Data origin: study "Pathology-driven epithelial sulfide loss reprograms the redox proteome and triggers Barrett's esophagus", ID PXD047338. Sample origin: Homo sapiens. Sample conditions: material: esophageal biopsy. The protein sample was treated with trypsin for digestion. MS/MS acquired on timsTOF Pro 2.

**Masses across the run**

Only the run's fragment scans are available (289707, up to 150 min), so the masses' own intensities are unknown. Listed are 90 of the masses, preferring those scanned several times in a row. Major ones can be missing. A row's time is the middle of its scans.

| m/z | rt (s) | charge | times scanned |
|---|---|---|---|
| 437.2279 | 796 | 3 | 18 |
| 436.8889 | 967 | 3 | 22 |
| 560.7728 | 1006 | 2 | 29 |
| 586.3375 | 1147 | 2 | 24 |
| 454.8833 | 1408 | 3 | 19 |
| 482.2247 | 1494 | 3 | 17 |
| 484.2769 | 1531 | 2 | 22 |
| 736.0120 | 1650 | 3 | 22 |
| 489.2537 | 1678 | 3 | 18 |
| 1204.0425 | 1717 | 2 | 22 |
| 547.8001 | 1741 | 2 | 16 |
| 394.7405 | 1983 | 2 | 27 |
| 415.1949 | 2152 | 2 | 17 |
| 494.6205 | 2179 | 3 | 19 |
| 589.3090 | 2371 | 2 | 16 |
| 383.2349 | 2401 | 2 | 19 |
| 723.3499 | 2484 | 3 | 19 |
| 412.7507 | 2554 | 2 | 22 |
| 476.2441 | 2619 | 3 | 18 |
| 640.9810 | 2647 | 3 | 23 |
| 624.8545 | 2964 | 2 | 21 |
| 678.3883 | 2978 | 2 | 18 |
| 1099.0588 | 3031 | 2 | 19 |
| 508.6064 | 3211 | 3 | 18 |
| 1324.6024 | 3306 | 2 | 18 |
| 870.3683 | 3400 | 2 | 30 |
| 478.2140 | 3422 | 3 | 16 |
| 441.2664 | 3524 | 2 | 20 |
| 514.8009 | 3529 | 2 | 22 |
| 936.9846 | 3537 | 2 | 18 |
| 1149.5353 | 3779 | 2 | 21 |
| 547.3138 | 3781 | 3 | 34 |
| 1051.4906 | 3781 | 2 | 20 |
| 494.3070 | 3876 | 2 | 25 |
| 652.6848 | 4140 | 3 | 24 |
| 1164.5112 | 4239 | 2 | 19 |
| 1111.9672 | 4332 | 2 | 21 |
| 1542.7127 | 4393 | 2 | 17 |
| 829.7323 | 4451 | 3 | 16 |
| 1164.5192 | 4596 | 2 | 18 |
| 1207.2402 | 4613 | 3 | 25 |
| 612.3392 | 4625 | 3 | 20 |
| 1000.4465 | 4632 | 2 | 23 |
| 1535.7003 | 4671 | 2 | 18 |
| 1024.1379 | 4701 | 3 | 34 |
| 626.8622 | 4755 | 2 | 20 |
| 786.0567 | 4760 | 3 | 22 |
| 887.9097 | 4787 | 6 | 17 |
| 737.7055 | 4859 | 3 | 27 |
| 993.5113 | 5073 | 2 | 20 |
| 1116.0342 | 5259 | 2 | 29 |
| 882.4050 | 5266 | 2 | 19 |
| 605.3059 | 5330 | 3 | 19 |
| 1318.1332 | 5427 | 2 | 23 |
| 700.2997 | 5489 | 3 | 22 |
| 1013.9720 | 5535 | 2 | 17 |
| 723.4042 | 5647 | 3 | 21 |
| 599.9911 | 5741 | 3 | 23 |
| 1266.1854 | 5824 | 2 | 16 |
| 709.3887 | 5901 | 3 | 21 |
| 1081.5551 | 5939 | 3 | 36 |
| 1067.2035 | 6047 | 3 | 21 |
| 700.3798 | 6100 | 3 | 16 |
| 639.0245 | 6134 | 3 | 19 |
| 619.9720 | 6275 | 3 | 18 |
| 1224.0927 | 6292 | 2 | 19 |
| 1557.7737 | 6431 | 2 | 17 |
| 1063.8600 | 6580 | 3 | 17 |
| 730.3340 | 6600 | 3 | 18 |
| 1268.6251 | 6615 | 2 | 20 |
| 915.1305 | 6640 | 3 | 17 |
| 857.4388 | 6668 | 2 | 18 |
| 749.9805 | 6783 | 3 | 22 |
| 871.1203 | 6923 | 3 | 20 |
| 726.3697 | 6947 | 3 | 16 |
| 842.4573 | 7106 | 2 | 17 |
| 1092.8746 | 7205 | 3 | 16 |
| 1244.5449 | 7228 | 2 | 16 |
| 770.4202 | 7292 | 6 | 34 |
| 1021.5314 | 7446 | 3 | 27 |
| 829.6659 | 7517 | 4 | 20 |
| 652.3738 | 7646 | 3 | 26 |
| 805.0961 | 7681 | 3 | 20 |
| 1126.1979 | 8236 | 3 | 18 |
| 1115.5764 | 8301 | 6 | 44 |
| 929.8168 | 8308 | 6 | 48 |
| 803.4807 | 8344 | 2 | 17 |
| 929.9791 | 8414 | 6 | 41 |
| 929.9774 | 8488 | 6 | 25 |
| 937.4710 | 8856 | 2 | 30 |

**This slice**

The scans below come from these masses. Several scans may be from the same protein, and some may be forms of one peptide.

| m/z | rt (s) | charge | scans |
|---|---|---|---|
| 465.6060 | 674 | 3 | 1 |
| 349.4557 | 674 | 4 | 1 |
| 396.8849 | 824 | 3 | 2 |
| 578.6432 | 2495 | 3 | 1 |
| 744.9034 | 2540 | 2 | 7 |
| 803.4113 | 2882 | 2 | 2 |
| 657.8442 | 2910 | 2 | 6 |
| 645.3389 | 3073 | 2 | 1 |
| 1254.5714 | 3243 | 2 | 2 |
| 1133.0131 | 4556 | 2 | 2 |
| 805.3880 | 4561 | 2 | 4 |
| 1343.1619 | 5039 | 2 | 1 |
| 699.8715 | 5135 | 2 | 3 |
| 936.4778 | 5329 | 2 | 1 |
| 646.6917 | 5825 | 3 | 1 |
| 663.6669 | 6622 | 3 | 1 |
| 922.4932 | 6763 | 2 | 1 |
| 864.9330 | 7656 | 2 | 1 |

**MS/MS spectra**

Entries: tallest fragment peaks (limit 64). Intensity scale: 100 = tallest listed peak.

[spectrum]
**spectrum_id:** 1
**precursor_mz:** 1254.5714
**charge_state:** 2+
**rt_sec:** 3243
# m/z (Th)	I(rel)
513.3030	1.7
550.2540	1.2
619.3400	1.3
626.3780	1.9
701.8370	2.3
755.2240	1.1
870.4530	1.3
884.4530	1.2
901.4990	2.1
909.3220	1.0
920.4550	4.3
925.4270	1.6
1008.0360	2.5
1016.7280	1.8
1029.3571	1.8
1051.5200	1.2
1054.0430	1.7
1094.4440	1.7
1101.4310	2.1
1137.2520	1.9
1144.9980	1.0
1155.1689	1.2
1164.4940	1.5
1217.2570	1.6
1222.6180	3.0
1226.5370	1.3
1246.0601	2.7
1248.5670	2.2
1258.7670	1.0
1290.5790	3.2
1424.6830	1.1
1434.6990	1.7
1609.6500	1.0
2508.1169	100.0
Fragment annotation:
513.3030 → y(5)
619.3400 → y(13)-H2O++
626.3780 → y(6)
901.4990 → y(9)
909.3220 → b(8)
1246.0601 → p-NH3++
Best candidate: NSTNEM(+15.99)ESESQPASVTSSLPTPAK 0.60

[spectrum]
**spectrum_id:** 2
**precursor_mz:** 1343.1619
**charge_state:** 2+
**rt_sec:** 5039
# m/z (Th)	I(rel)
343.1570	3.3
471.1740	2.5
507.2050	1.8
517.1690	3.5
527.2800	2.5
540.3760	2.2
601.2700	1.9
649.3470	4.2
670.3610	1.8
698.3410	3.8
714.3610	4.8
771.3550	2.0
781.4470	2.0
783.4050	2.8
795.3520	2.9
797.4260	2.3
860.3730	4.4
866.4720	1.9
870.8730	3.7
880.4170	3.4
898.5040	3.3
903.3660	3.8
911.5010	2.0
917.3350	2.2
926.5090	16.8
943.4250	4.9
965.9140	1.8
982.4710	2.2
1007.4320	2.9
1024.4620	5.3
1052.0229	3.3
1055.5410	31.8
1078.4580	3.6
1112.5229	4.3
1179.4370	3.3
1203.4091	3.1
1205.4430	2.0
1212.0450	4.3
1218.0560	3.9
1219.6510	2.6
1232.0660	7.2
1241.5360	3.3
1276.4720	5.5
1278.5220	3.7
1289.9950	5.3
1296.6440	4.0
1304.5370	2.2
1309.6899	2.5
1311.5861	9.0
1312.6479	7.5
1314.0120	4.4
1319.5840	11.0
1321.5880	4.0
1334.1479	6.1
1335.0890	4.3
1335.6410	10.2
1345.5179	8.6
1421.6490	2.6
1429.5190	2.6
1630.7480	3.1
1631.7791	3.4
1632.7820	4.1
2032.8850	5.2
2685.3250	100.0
Fragment annotation:
343.1570 → internal TPSG
714.3610 → b(6)
880.4170 → y(16)++
926.5090 → b(8)
1007.4320 → y(8)
1055.5410 → b(9)
1078.4580 → y(9)
1319.5840 → y(12)
1334.1479 → p-H2O++
1630.7480 → y(15)
Best candidate: LLQETELVEPLTPSGAM(+15.99)PNQAQM(+15.99)R 0.90

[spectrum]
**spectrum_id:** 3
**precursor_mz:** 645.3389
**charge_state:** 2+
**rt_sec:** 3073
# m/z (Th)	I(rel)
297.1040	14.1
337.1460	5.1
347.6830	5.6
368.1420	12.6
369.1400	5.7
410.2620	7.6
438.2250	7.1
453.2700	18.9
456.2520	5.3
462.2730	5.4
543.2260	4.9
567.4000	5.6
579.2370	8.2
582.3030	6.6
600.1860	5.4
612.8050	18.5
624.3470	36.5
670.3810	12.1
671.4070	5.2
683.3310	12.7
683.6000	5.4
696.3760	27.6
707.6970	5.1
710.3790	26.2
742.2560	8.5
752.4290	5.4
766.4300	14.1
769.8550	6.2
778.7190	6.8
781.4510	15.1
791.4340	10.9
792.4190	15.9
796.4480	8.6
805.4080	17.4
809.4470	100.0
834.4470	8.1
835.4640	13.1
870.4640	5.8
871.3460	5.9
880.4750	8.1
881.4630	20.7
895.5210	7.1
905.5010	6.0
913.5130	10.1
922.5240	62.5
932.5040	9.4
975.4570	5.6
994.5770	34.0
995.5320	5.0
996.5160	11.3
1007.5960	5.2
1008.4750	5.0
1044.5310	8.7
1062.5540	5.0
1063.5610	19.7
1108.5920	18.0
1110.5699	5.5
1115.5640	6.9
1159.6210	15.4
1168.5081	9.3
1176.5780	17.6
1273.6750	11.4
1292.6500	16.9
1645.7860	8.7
Fragment annotation:
297.1040 → y(2)
368.1420 → y(3)
710.3790 → b(6)
781.4510 → a(7)
791.4340 → b(7)-H2O
792.4190 → b(7)-NH3
805.4080 → y(7)
809.4470 → b(7)
905.5010 → b(8)-NH3
922.5240 → b(8)
1044.5310 → y(9)-H2O
1062.5540 → y(9)
1108.5920 → b(10)
1176.5780 → y(10)
Best candidate: INEKPQVIADY 0.99

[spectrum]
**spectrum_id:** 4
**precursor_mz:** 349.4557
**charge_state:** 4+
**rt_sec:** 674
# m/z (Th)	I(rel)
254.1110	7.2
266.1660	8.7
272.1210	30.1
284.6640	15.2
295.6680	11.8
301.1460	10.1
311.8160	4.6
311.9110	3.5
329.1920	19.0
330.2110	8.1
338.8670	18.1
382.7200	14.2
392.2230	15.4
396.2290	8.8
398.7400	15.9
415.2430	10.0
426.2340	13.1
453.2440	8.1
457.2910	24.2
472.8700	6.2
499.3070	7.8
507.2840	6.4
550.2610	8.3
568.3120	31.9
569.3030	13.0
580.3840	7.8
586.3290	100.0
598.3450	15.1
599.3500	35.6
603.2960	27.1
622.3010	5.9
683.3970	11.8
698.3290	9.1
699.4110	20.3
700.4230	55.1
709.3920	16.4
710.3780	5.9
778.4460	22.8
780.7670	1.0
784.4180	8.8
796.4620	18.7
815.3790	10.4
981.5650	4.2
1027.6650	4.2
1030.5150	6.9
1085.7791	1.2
Fragment annotation:
266.1660 → y(7)+++
284.6640 → y(5)-H2O++
301.1460 → b(3)
329.1920 → y(3)
396.2290 → b(4)-H2O
398.7400 → y(7)++
453.2440 → b(5)-H2O
457.2910 → y(4)
568.3120 → y(5)-H2O
569.3030 → y(5)-NH3
586.3290 → y(5)
599.3500 → b(6)
699.4110 → y(6)
778.4460 → y(7)-H2O
796.4620 → y(7)
981.5650 → y(9)
Best candidate: GKDIGKPIEKGPR 0.99

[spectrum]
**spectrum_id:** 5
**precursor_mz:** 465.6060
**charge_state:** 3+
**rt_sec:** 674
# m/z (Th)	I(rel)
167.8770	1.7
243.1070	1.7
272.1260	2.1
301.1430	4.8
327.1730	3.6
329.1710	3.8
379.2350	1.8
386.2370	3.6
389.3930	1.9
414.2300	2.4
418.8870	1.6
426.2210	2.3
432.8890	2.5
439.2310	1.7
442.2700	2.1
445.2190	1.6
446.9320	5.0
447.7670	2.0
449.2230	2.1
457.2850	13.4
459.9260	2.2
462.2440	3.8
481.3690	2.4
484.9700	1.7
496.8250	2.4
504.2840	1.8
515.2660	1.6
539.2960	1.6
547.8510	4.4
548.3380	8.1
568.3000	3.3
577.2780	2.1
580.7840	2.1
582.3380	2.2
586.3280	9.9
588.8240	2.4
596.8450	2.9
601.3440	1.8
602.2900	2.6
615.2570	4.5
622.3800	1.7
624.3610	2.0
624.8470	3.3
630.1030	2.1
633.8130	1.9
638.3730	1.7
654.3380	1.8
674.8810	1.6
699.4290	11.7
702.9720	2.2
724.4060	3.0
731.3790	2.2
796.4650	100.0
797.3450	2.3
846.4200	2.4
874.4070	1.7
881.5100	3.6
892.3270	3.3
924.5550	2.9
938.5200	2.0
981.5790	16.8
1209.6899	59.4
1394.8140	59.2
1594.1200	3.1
The same neutral mass as scan 4, in a different charge state and at about the same time. The peaks in common include scan 4's y(4), y(5), y(7) and y(9).
Fragment annotation:
386.2370 → a(4)
414.2300 → b(4)
457.2850 → y(4)
459.9260 → p-NH3+++
586.3280 → y(5)
796.4650 → y(7)
924.5550 → y(8)
938.5200 → b(9)
981.5790 → y(9)
1209.6899 → y(11)
Best candidate: GKDIGKPIEKGPR 0.99

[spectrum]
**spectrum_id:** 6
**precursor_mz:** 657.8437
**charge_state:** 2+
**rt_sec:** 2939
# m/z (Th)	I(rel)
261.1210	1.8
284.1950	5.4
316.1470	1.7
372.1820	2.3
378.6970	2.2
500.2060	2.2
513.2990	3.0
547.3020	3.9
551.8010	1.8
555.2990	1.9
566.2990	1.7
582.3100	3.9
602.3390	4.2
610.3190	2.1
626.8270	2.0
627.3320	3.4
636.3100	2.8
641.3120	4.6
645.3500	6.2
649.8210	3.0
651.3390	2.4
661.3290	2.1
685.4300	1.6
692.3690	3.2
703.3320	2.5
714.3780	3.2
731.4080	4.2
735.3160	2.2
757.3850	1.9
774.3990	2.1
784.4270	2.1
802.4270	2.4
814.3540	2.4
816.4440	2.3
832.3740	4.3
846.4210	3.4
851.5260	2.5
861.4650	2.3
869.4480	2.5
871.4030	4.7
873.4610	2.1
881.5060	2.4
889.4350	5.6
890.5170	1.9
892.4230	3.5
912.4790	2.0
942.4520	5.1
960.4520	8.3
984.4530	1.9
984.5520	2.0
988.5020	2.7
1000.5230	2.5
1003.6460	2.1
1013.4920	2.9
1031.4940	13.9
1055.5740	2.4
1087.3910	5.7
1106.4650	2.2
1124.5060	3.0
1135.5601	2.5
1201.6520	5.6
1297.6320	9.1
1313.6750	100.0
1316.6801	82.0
Fragment annotation:
284.1950 → b(3)
378.6970 → y(8)-H2O++
627.3320 → y(7)-H2O
645.3500 → y(7)
757.3850 → b(8)
774.3990 → y(8)
871.4030 → y(9)-H2O
889.4350 → y(9)
942.4520 → y(10)-H2O
960.4520 → y(10)
984.4530 → b(11)
1013.4920 → y(11)-H2O
1031.4940 → y(11)
Best candidate: GILAADEST(-18.01)GSIAK 0.30; alternatively GILAADESTGS(-18.01)IAK 0.30; alternatively GILAADES(-18.01)TGSIAK 0.25
Too few site-determining ions to place the modification firmly.

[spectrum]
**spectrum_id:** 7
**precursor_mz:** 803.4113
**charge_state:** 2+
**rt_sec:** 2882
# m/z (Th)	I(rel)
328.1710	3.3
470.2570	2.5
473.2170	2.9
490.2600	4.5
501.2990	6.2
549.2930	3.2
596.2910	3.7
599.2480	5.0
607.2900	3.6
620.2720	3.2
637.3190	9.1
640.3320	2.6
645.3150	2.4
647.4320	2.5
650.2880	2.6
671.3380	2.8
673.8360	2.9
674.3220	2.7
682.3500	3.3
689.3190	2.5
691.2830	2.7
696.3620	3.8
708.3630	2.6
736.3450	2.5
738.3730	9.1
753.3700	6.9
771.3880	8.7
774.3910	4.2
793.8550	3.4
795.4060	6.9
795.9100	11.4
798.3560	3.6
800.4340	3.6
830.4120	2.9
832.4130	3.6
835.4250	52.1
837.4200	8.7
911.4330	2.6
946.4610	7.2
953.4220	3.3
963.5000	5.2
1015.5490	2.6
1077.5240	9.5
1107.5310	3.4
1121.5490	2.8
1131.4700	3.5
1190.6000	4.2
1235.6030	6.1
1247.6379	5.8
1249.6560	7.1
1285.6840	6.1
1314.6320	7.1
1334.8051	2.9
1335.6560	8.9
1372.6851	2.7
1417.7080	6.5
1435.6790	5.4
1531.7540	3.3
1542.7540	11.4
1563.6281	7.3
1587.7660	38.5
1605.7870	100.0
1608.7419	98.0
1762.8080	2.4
Fragment annotation:
490.2600 → y(4)
637.3190 → y(5)
689.3190 → internal PTFQQS
738.3730 → y(6)
753.3700 → b(8)-H2O
771.3880 → b(8)
835.4250 → y(7)
946.4610 → y(8)-NH3
963.5000 → y(8)
1077.5240 → y(9)
1190.6000 → y(10)
1247.6379 → y(11)
1372.6851 → b(13)
1417.7080 → y(13)-H2O
1435.6790 → y(13)
Best candidate: LGTSGLNQPTFQQSK 0.99

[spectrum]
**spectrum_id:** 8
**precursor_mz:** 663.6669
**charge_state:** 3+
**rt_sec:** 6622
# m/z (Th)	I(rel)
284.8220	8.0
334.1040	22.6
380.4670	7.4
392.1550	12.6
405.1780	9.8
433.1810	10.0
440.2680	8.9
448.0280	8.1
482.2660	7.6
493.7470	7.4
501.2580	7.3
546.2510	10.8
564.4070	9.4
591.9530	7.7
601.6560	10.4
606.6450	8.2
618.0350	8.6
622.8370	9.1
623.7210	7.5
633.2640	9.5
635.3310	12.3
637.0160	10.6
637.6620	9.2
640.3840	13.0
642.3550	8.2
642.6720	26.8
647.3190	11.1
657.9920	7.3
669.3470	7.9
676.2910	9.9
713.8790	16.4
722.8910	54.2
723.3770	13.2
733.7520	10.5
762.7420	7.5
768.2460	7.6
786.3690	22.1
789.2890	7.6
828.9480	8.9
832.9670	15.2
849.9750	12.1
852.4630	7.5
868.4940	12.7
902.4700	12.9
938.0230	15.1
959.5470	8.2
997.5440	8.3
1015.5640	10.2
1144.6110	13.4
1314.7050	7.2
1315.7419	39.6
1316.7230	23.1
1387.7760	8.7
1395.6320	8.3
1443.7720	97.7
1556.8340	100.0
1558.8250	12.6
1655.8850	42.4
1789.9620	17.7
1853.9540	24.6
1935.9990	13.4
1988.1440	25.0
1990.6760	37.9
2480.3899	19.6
Fragment annotation:
334.1040 → b(3)
405.1780 → a(4)
433.1810 → b(4)
440.2680 → y(3)
546.2510 → b(5)
640.3840 → y(5)
657.9920 → p-NH3+++
713.8790 → y(12)-NH3++
868.4940 → y(7)
997.5440 → y(8)
1144.6110 → y(9)
1314.7050 → y(11)
1443.7720 → y(12)
1556.8340 → y(13)
1655.8850 → y(14)
1853.9540 → y(16)-CH4SO
Best candidate: ADM(+15.99)VIEAVFEDLSLKHR 0.99

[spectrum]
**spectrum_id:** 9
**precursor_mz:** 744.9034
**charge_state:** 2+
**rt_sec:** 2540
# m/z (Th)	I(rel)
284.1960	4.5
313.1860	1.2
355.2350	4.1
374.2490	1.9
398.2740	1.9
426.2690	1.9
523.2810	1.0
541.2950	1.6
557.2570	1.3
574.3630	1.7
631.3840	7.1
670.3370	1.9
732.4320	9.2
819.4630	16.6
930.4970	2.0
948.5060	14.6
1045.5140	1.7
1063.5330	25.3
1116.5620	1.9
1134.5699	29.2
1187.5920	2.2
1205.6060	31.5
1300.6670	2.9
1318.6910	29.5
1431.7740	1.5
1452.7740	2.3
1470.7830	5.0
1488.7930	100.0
Fragment annotation:
284.1960 → b(3)
355.2350 → b(4)
374.2490 → y(3)
398.2740 → a(5)
426.2690 → b(5)
523.2810 → b(6)-H2O
541.2950 → b(6)
574.3630 → y(5)
631.3840 → y(6)
670.3370 → b(7)
732.4320 → y(7)
819.4630 → y(8)
930.4970 → y(9)-H2O
948.5060 → y(9)
1045.5140 → y(10)-H2O
1063.5330 → y(10)
1116.5620 → y(11)-H2O
1134.5699 → y(11)
1187.5920 → y(12)-H2O
1205.6060 → y(12)
1318.6910 → y(13)
1431.7740 → y(14)
1488.7930 → p
Best candidate: GILAADESTGSIAKR 0.99

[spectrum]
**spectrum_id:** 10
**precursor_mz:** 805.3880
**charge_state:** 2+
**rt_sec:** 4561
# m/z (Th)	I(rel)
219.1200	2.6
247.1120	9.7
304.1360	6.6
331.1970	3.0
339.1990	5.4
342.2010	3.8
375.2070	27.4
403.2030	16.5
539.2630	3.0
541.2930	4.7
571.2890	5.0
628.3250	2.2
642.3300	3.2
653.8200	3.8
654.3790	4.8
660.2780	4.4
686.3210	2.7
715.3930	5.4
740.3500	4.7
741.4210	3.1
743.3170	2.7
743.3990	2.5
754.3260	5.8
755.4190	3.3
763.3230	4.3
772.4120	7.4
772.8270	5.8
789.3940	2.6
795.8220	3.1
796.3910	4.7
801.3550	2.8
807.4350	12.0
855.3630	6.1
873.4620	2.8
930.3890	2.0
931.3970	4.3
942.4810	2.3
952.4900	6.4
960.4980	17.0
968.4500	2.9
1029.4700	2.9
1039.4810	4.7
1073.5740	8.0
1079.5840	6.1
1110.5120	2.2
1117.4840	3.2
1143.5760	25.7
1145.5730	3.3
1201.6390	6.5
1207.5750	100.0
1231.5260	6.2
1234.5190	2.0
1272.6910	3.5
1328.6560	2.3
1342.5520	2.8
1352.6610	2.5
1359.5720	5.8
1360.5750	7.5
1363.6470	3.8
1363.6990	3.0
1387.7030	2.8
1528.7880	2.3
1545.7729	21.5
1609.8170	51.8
Fragment annotation:
219.1200 → a(2)
247.1120 → b(2)
304.1360 → b(3)
339.1990 → b(4)-CH4SO
375.2070 → a(4)
403.2030 → b(4)
571.2890 → b(6)
642.3300 → b(7)
653.8200 → y(12)++
740.3500 → y(6)
755.4190 → b(8)
796.3910 → p-H2O++
855.3630 → y(7)
968.4500 → y(8)
1039.4810 → y(9)
1110.5120 → y(10)
1207.5750 → y(11)
1363.6470 → y(13)
Best candidate: M(+15.99)VGVPAALDM(+31.99)MLTGR 0.45; alternatively M(+15.99)VGVPAALDMM(+31.99)LTGR 0.45
Too few site-determining ions to place the modification firmly.

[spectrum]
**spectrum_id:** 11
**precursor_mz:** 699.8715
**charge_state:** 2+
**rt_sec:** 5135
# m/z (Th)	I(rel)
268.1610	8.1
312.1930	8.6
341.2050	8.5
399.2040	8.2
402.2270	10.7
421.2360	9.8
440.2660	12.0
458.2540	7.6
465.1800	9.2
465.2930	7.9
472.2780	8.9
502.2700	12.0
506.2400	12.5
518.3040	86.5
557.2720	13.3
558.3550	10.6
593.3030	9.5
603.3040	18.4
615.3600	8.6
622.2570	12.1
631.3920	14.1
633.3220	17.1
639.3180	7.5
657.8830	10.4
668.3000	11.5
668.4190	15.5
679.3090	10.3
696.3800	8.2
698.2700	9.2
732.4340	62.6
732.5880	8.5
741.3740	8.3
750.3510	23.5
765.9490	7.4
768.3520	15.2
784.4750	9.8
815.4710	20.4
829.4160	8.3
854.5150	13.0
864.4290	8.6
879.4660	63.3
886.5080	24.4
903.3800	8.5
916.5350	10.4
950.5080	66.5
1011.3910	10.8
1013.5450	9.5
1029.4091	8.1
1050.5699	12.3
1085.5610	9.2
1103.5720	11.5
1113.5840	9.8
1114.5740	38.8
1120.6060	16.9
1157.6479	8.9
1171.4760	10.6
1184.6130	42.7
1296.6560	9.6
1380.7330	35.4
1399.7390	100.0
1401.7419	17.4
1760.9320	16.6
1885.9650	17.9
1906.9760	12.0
Fragment annotation:
268.1610 → b(3)-H2O
502.2700 → b(5)-H2O
518.3040 → y(4)
631.3920 → y(5)
732.4340 → y(6)
750.3510 → b(7)-H2O
768.3520 → b(7)
815.4710 → y(7)-CH4SO
879.4660 → y(7)
886.5080 → y(8)-CH4SO
950.5080 → y(8)
1113.5840 → y(9)
1120.6060 → y(10)-CH4SO
1184.6130 → y(10)
Best candidate: LTAYAM(+15.99)TIPFVR 0.99

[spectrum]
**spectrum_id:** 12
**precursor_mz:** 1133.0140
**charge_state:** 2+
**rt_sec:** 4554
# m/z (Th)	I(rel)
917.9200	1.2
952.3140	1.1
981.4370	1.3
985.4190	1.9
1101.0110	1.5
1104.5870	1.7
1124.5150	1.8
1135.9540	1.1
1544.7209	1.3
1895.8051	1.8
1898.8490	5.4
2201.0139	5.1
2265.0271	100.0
Fragment annotation:
1124.5150 → p-NH3++
2265.0271 → p
Best candidate: SPLAPSEGAGSDVFDGDLGM(+15.99)GAAK 0.60

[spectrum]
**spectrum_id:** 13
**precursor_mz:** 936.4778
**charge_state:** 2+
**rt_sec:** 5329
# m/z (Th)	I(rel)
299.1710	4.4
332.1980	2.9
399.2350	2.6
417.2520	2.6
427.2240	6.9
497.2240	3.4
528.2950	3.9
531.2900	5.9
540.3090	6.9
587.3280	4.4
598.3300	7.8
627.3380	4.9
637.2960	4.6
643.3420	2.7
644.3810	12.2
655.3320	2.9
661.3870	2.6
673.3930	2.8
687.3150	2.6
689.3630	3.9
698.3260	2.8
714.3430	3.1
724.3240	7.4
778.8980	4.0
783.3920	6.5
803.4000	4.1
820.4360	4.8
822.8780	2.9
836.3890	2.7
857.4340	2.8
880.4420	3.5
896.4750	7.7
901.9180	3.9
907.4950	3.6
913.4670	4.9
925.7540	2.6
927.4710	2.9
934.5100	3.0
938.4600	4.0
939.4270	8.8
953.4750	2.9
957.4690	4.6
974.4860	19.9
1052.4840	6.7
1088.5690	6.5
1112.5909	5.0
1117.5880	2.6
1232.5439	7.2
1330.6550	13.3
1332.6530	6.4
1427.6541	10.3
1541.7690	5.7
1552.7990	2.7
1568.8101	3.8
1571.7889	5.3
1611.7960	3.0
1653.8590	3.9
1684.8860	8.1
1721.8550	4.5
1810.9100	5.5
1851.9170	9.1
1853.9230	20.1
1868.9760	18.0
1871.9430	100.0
Fragment annotation:
332.1980 → b(3)
637.2960 → y(5)
689.3630 → b(6)-NH3
714.3430 → y(12)++
724.3240 → y(6)
803.4000 → b(7)-NH3
820.4360 → b(7)
927.4710 → p-H2O++
939.4270 → y(8)
1052.4840 → y(9)
1332.6530 → b(12)-NH3
1427.6541 → y(12)
1871.9430 → p
Best candidate: IAFIFNNLSQSNM(+15.99)TQK 0.90
Probable co-eluting peptide: ANLQIDQINTDLNLER, charge 2, m/z 935.49; its peaks: b(3) 299.1710, y(4) 531.2900, y(8) 974.4860, y(11) 1330.6550, y(14) 1684.8860

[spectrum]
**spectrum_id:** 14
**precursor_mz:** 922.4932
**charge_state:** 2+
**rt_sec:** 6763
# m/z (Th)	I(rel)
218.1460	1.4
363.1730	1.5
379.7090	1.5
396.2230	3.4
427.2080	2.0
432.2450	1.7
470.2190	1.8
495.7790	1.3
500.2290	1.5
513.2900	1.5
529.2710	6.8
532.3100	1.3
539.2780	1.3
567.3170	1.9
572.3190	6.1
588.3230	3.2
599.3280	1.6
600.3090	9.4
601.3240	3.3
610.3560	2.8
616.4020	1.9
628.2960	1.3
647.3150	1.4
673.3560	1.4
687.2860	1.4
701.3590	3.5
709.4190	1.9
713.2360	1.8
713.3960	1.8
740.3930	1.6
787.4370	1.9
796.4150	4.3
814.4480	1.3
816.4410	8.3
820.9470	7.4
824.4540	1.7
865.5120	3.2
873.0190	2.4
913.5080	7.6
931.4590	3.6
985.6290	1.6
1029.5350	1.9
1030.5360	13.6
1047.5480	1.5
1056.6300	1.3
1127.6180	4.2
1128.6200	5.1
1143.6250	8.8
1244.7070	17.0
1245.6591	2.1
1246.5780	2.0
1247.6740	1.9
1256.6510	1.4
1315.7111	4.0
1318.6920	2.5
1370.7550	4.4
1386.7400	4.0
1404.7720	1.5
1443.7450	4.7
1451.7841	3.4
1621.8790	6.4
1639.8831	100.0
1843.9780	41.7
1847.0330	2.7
Fragment annotation:
218.1460 → y(2)
396.2230 → internal PVGAA
432.2450 → y(4)
529.2710 → b(6)
572.3190 → y(11)++
588.3230 → y(6)
600.3090 → b(7)
701.3590 → b(8)
713.3960 → y(15)-H2O++
814.4480 → b(9)
816.4410 → y(8)
913.5080 → b(10)
931.4590 → y(9)
1030.5360 → y(10)
1143.6250 → y(11)
1256.6510 → b(13)
1315.7111 → y(13)
1386.7400 → y(14)
1443.7450 → y(15)
1621.8790 → y(17)-H2O
1639.8831 → y(17)
1843.9780 → p
Best candidate: GFPVGAATLVDEVGVDVAK 0.99

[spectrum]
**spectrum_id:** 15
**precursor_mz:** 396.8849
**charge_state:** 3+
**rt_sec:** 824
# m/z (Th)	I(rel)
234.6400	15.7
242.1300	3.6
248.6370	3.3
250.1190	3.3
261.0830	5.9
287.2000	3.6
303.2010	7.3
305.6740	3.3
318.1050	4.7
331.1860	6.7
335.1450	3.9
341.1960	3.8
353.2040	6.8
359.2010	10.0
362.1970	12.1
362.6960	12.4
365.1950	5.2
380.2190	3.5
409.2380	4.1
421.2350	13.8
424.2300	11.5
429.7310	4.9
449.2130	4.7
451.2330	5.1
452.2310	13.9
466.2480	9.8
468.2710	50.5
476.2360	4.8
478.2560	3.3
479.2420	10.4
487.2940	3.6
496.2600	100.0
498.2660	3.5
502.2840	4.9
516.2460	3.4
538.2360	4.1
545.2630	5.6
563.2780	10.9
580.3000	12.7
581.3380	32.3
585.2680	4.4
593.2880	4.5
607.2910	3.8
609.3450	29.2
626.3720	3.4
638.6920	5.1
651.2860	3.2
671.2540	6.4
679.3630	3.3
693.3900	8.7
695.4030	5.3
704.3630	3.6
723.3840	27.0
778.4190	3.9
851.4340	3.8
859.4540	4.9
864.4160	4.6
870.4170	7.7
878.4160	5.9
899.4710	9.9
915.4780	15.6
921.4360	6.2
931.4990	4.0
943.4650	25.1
Fragment annotation:
248.6370 → b(4)++
303.2010 → y(3)
341.1960 → b(3)-H2O
359.2010 → b(3)
362.1970 → b(6)++
466.2480 → y(8)++
478.2560 → b(4)-H2O
479.2420 → b(4)-NH3
496.2600 → b(4)
563.2780 → y(5)-NH3
580.3000 → y(5)
609.3450 → b(5)
693.3900 → y(6)
723.3840 → b(6)
915.4780 → a(8)
931.4990 → y(8)
943.4650 → b(8)
Best candidate: TRTHINYGVK 0.99

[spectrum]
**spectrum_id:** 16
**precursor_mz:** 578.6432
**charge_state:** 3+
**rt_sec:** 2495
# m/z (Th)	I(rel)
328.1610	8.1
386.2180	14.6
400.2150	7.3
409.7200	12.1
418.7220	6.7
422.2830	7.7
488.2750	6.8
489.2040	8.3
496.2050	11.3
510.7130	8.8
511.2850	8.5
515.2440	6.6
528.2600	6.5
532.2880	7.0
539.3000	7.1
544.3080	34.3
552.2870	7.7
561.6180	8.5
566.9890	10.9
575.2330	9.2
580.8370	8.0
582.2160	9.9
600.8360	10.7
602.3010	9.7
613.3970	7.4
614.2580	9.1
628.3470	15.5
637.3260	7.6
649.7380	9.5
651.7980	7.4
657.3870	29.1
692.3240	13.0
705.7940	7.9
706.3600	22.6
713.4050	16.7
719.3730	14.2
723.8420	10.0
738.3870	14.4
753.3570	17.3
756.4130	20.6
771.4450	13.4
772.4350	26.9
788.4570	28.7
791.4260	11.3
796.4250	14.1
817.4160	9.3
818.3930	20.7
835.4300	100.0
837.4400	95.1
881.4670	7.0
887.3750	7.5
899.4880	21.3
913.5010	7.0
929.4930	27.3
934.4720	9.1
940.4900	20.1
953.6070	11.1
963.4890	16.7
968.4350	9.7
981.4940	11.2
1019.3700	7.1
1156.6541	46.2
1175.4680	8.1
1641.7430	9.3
Relative to scan 7, this peptide measures about 128.10 Da heavier. Shared peaks include scan 7's y(5), y(6), y(7) and y(8). Shifted by that mass: scan 7's b(8) to 899.4880 (b(9) here).
Fragment annotation:
386.2180 → b(8)++
544.3080 → b(6)
637.3260 → y(5)
657.3870 → b(7)
738.3870 → y(6)
771.4450 → b(8)
817.4160 → y(7)-H2O
818.3930 → y(7)-NH3
835.4300 → y(7)
881.4670 → b(9)-H2O
899.4880 → b(9)
963.4890 → y(8)
Best candidate: KLGTSGLNQPTFQQSK 0.90

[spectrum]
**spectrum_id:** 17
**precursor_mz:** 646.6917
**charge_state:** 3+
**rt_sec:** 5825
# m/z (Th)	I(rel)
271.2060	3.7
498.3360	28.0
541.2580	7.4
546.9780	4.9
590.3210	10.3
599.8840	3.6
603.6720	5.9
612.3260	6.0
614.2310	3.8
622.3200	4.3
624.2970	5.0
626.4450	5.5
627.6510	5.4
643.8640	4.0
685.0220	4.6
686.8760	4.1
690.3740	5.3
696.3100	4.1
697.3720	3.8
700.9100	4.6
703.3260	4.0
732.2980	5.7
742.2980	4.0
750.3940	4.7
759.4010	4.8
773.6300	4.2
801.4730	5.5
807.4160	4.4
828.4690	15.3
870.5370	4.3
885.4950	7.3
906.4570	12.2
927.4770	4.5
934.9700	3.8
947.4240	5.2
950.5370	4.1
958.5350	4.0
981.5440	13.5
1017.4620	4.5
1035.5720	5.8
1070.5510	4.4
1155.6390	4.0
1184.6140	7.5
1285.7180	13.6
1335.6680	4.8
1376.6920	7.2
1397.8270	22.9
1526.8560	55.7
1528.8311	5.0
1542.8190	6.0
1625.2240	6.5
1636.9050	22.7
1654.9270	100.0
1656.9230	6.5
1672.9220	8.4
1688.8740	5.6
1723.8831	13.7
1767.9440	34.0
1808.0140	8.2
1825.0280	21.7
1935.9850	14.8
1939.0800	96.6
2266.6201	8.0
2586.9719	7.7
Fragment annotation:
498.3360 → y(4)
541.2580 → b(5)
626.4450 → y(5)
1397.8270 → y(11)
1526.8560 → y(12)
1636.9050 → y(13)-H2O
1654.9270 → y(13)
1808.0140 → y(15)-NH3
1825.0280 → y(15)
Best candidate: (+42.01)-AGLQELRFPEEKPLLR 0.90

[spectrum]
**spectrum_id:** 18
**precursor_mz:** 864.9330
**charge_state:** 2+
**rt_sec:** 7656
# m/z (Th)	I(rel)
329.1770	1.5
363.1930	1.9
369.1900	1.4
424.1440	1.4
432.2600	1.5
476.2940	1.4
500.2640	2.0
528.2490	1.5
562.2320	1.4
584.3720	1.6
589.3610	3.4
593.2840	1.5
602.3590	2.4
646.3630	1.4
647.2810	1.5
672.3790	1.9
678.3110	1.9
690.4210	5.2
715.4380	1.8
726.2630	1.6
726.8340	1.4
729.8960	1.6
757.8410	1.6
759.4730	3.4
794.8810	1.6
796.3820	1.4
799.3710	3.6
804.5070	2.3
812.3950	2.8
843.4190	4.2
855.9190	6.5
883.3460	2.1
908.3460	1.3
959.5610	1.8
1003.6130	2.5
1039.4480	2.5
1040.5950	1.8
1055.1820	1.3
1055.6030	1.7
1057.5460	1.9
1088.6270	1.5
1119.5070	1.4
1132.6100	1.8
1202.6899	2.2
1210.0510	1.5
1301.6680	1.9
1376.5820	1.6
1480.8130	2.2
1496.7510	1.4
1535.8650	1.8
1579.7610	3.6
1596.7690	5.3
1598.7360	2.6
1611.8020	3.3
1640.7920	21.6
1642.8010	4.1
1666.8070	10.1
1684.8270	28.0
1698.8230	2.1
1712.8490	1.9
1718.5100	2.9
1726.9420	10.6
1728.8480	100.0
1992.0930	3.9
Fragment annotation:
329.1770 → b(4)
363.1930 → y(3)
589.3610 → y(5)
690.4210 → y(6)
726.2630 → b(7)
855.9190 → p-H2O++
908.3460 → b(9)-H2O
1003.6130 → y(9)
1039.4480 → b(10)
1728.8480 → p
Best candidate: GLGTDEESILTLLTSR, carrying an aluminium ion in place of three protons (+23.958 Da) at an undetermined site 0.40

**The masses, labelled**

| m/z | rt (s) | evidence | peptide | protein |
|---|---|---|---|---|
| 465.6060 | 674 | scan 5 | GKDIGKPIEKGPR | EDF1 |
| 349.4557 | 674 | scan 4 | GKDIGKPIEKGPR | EDF1 |
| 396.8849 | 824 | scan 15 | TRTHINYGVK | HADHA |
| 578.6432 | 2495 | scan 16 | KLGTSGLNQPTFQQSK | CNOT1 |
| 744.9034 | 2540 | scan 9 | GILAADESTGSIAKR | ALDOA |
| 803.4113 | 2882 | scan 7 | LGTSGLNQPTFQQSK | CNOT1 |
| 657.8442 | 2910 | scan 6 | GILAADEST(-18.01)GSIAK (site uncertain) | ALDOA |
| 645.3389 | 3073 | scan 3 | INEKPQVIADY | EDF1 |
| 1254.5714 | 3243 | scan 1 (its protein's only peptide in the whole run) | NSTNEM(+15.99)ESESQPASVTSSLPTPAK (uncertain) | NHSL1, if the peptide is right (rests on one peptide) |
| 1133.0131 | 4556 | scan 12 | SPLAPSEGAGSDVFDGDLGM(+15.99)GAAK (uncertain) | ERBB2, if the peptide is right |
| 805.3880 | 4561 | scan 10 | M(+15.99)VGVPAALDM(+31.99)MLTGR (site uncertain) | HADHA |
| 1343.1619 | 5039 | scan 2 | LLQETELVEPLTPSGAM(+15.99)PNQAQM(+15.99)R | ERBB2 |
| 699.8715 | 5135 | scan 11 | LTAYAM(+15.99)TIPFVR | HADHA |
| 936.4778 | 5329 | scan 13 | IAFIFNNLSQSNM(+15.99)TQK | CNOT1 |
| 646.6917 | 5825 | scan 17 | (+42.01)-AGLQELRFPEEKPLLR | NDRG4 (or a close relative) |
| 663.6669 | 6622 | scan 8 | ADM(+15.99)VIEAVFEDLSLKHR | HADHA |
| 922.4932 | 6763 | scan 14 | GFPVGAATLVDEVGVDVAK | HADHA |
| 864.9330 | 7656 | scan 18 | GLGTDEESILTLLTSR + an aluminium ion in place of three protons (+23.958 Da) (site open) (only a guess) | ANXA5, if the peptide is right |

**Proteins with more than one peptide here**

- Scans 3, 4 and 5: 2 peptides of Endothelial differentiation-related factor 1 (EDF1, O60869). These scans cover residues 99-109 and 134-146 of its 148 residues.
- Scans 6 and 9: 2 peptides of Fructose-bisphosphate aldolase A (ALDOA, P04075). These scans cover residues 29-43 of its 364 residues.
- Scans 7, 13 and 16: 3 peptides of CCR4-NOT transcription complex subunit 1 (CNOT1, A5YKK6). These scans cover residues 808-823 and 1099-1114 of its 2376 residues.
- Scans 8, 10, 11, 14 and 15: 5 peptides of Trifunctional enzyme subunit alpha, mitochondrial (HADHA, P40939). These scans cover residues 37-46, 191-205, 268-279, 441-457 and 579-597 of its 763 residues.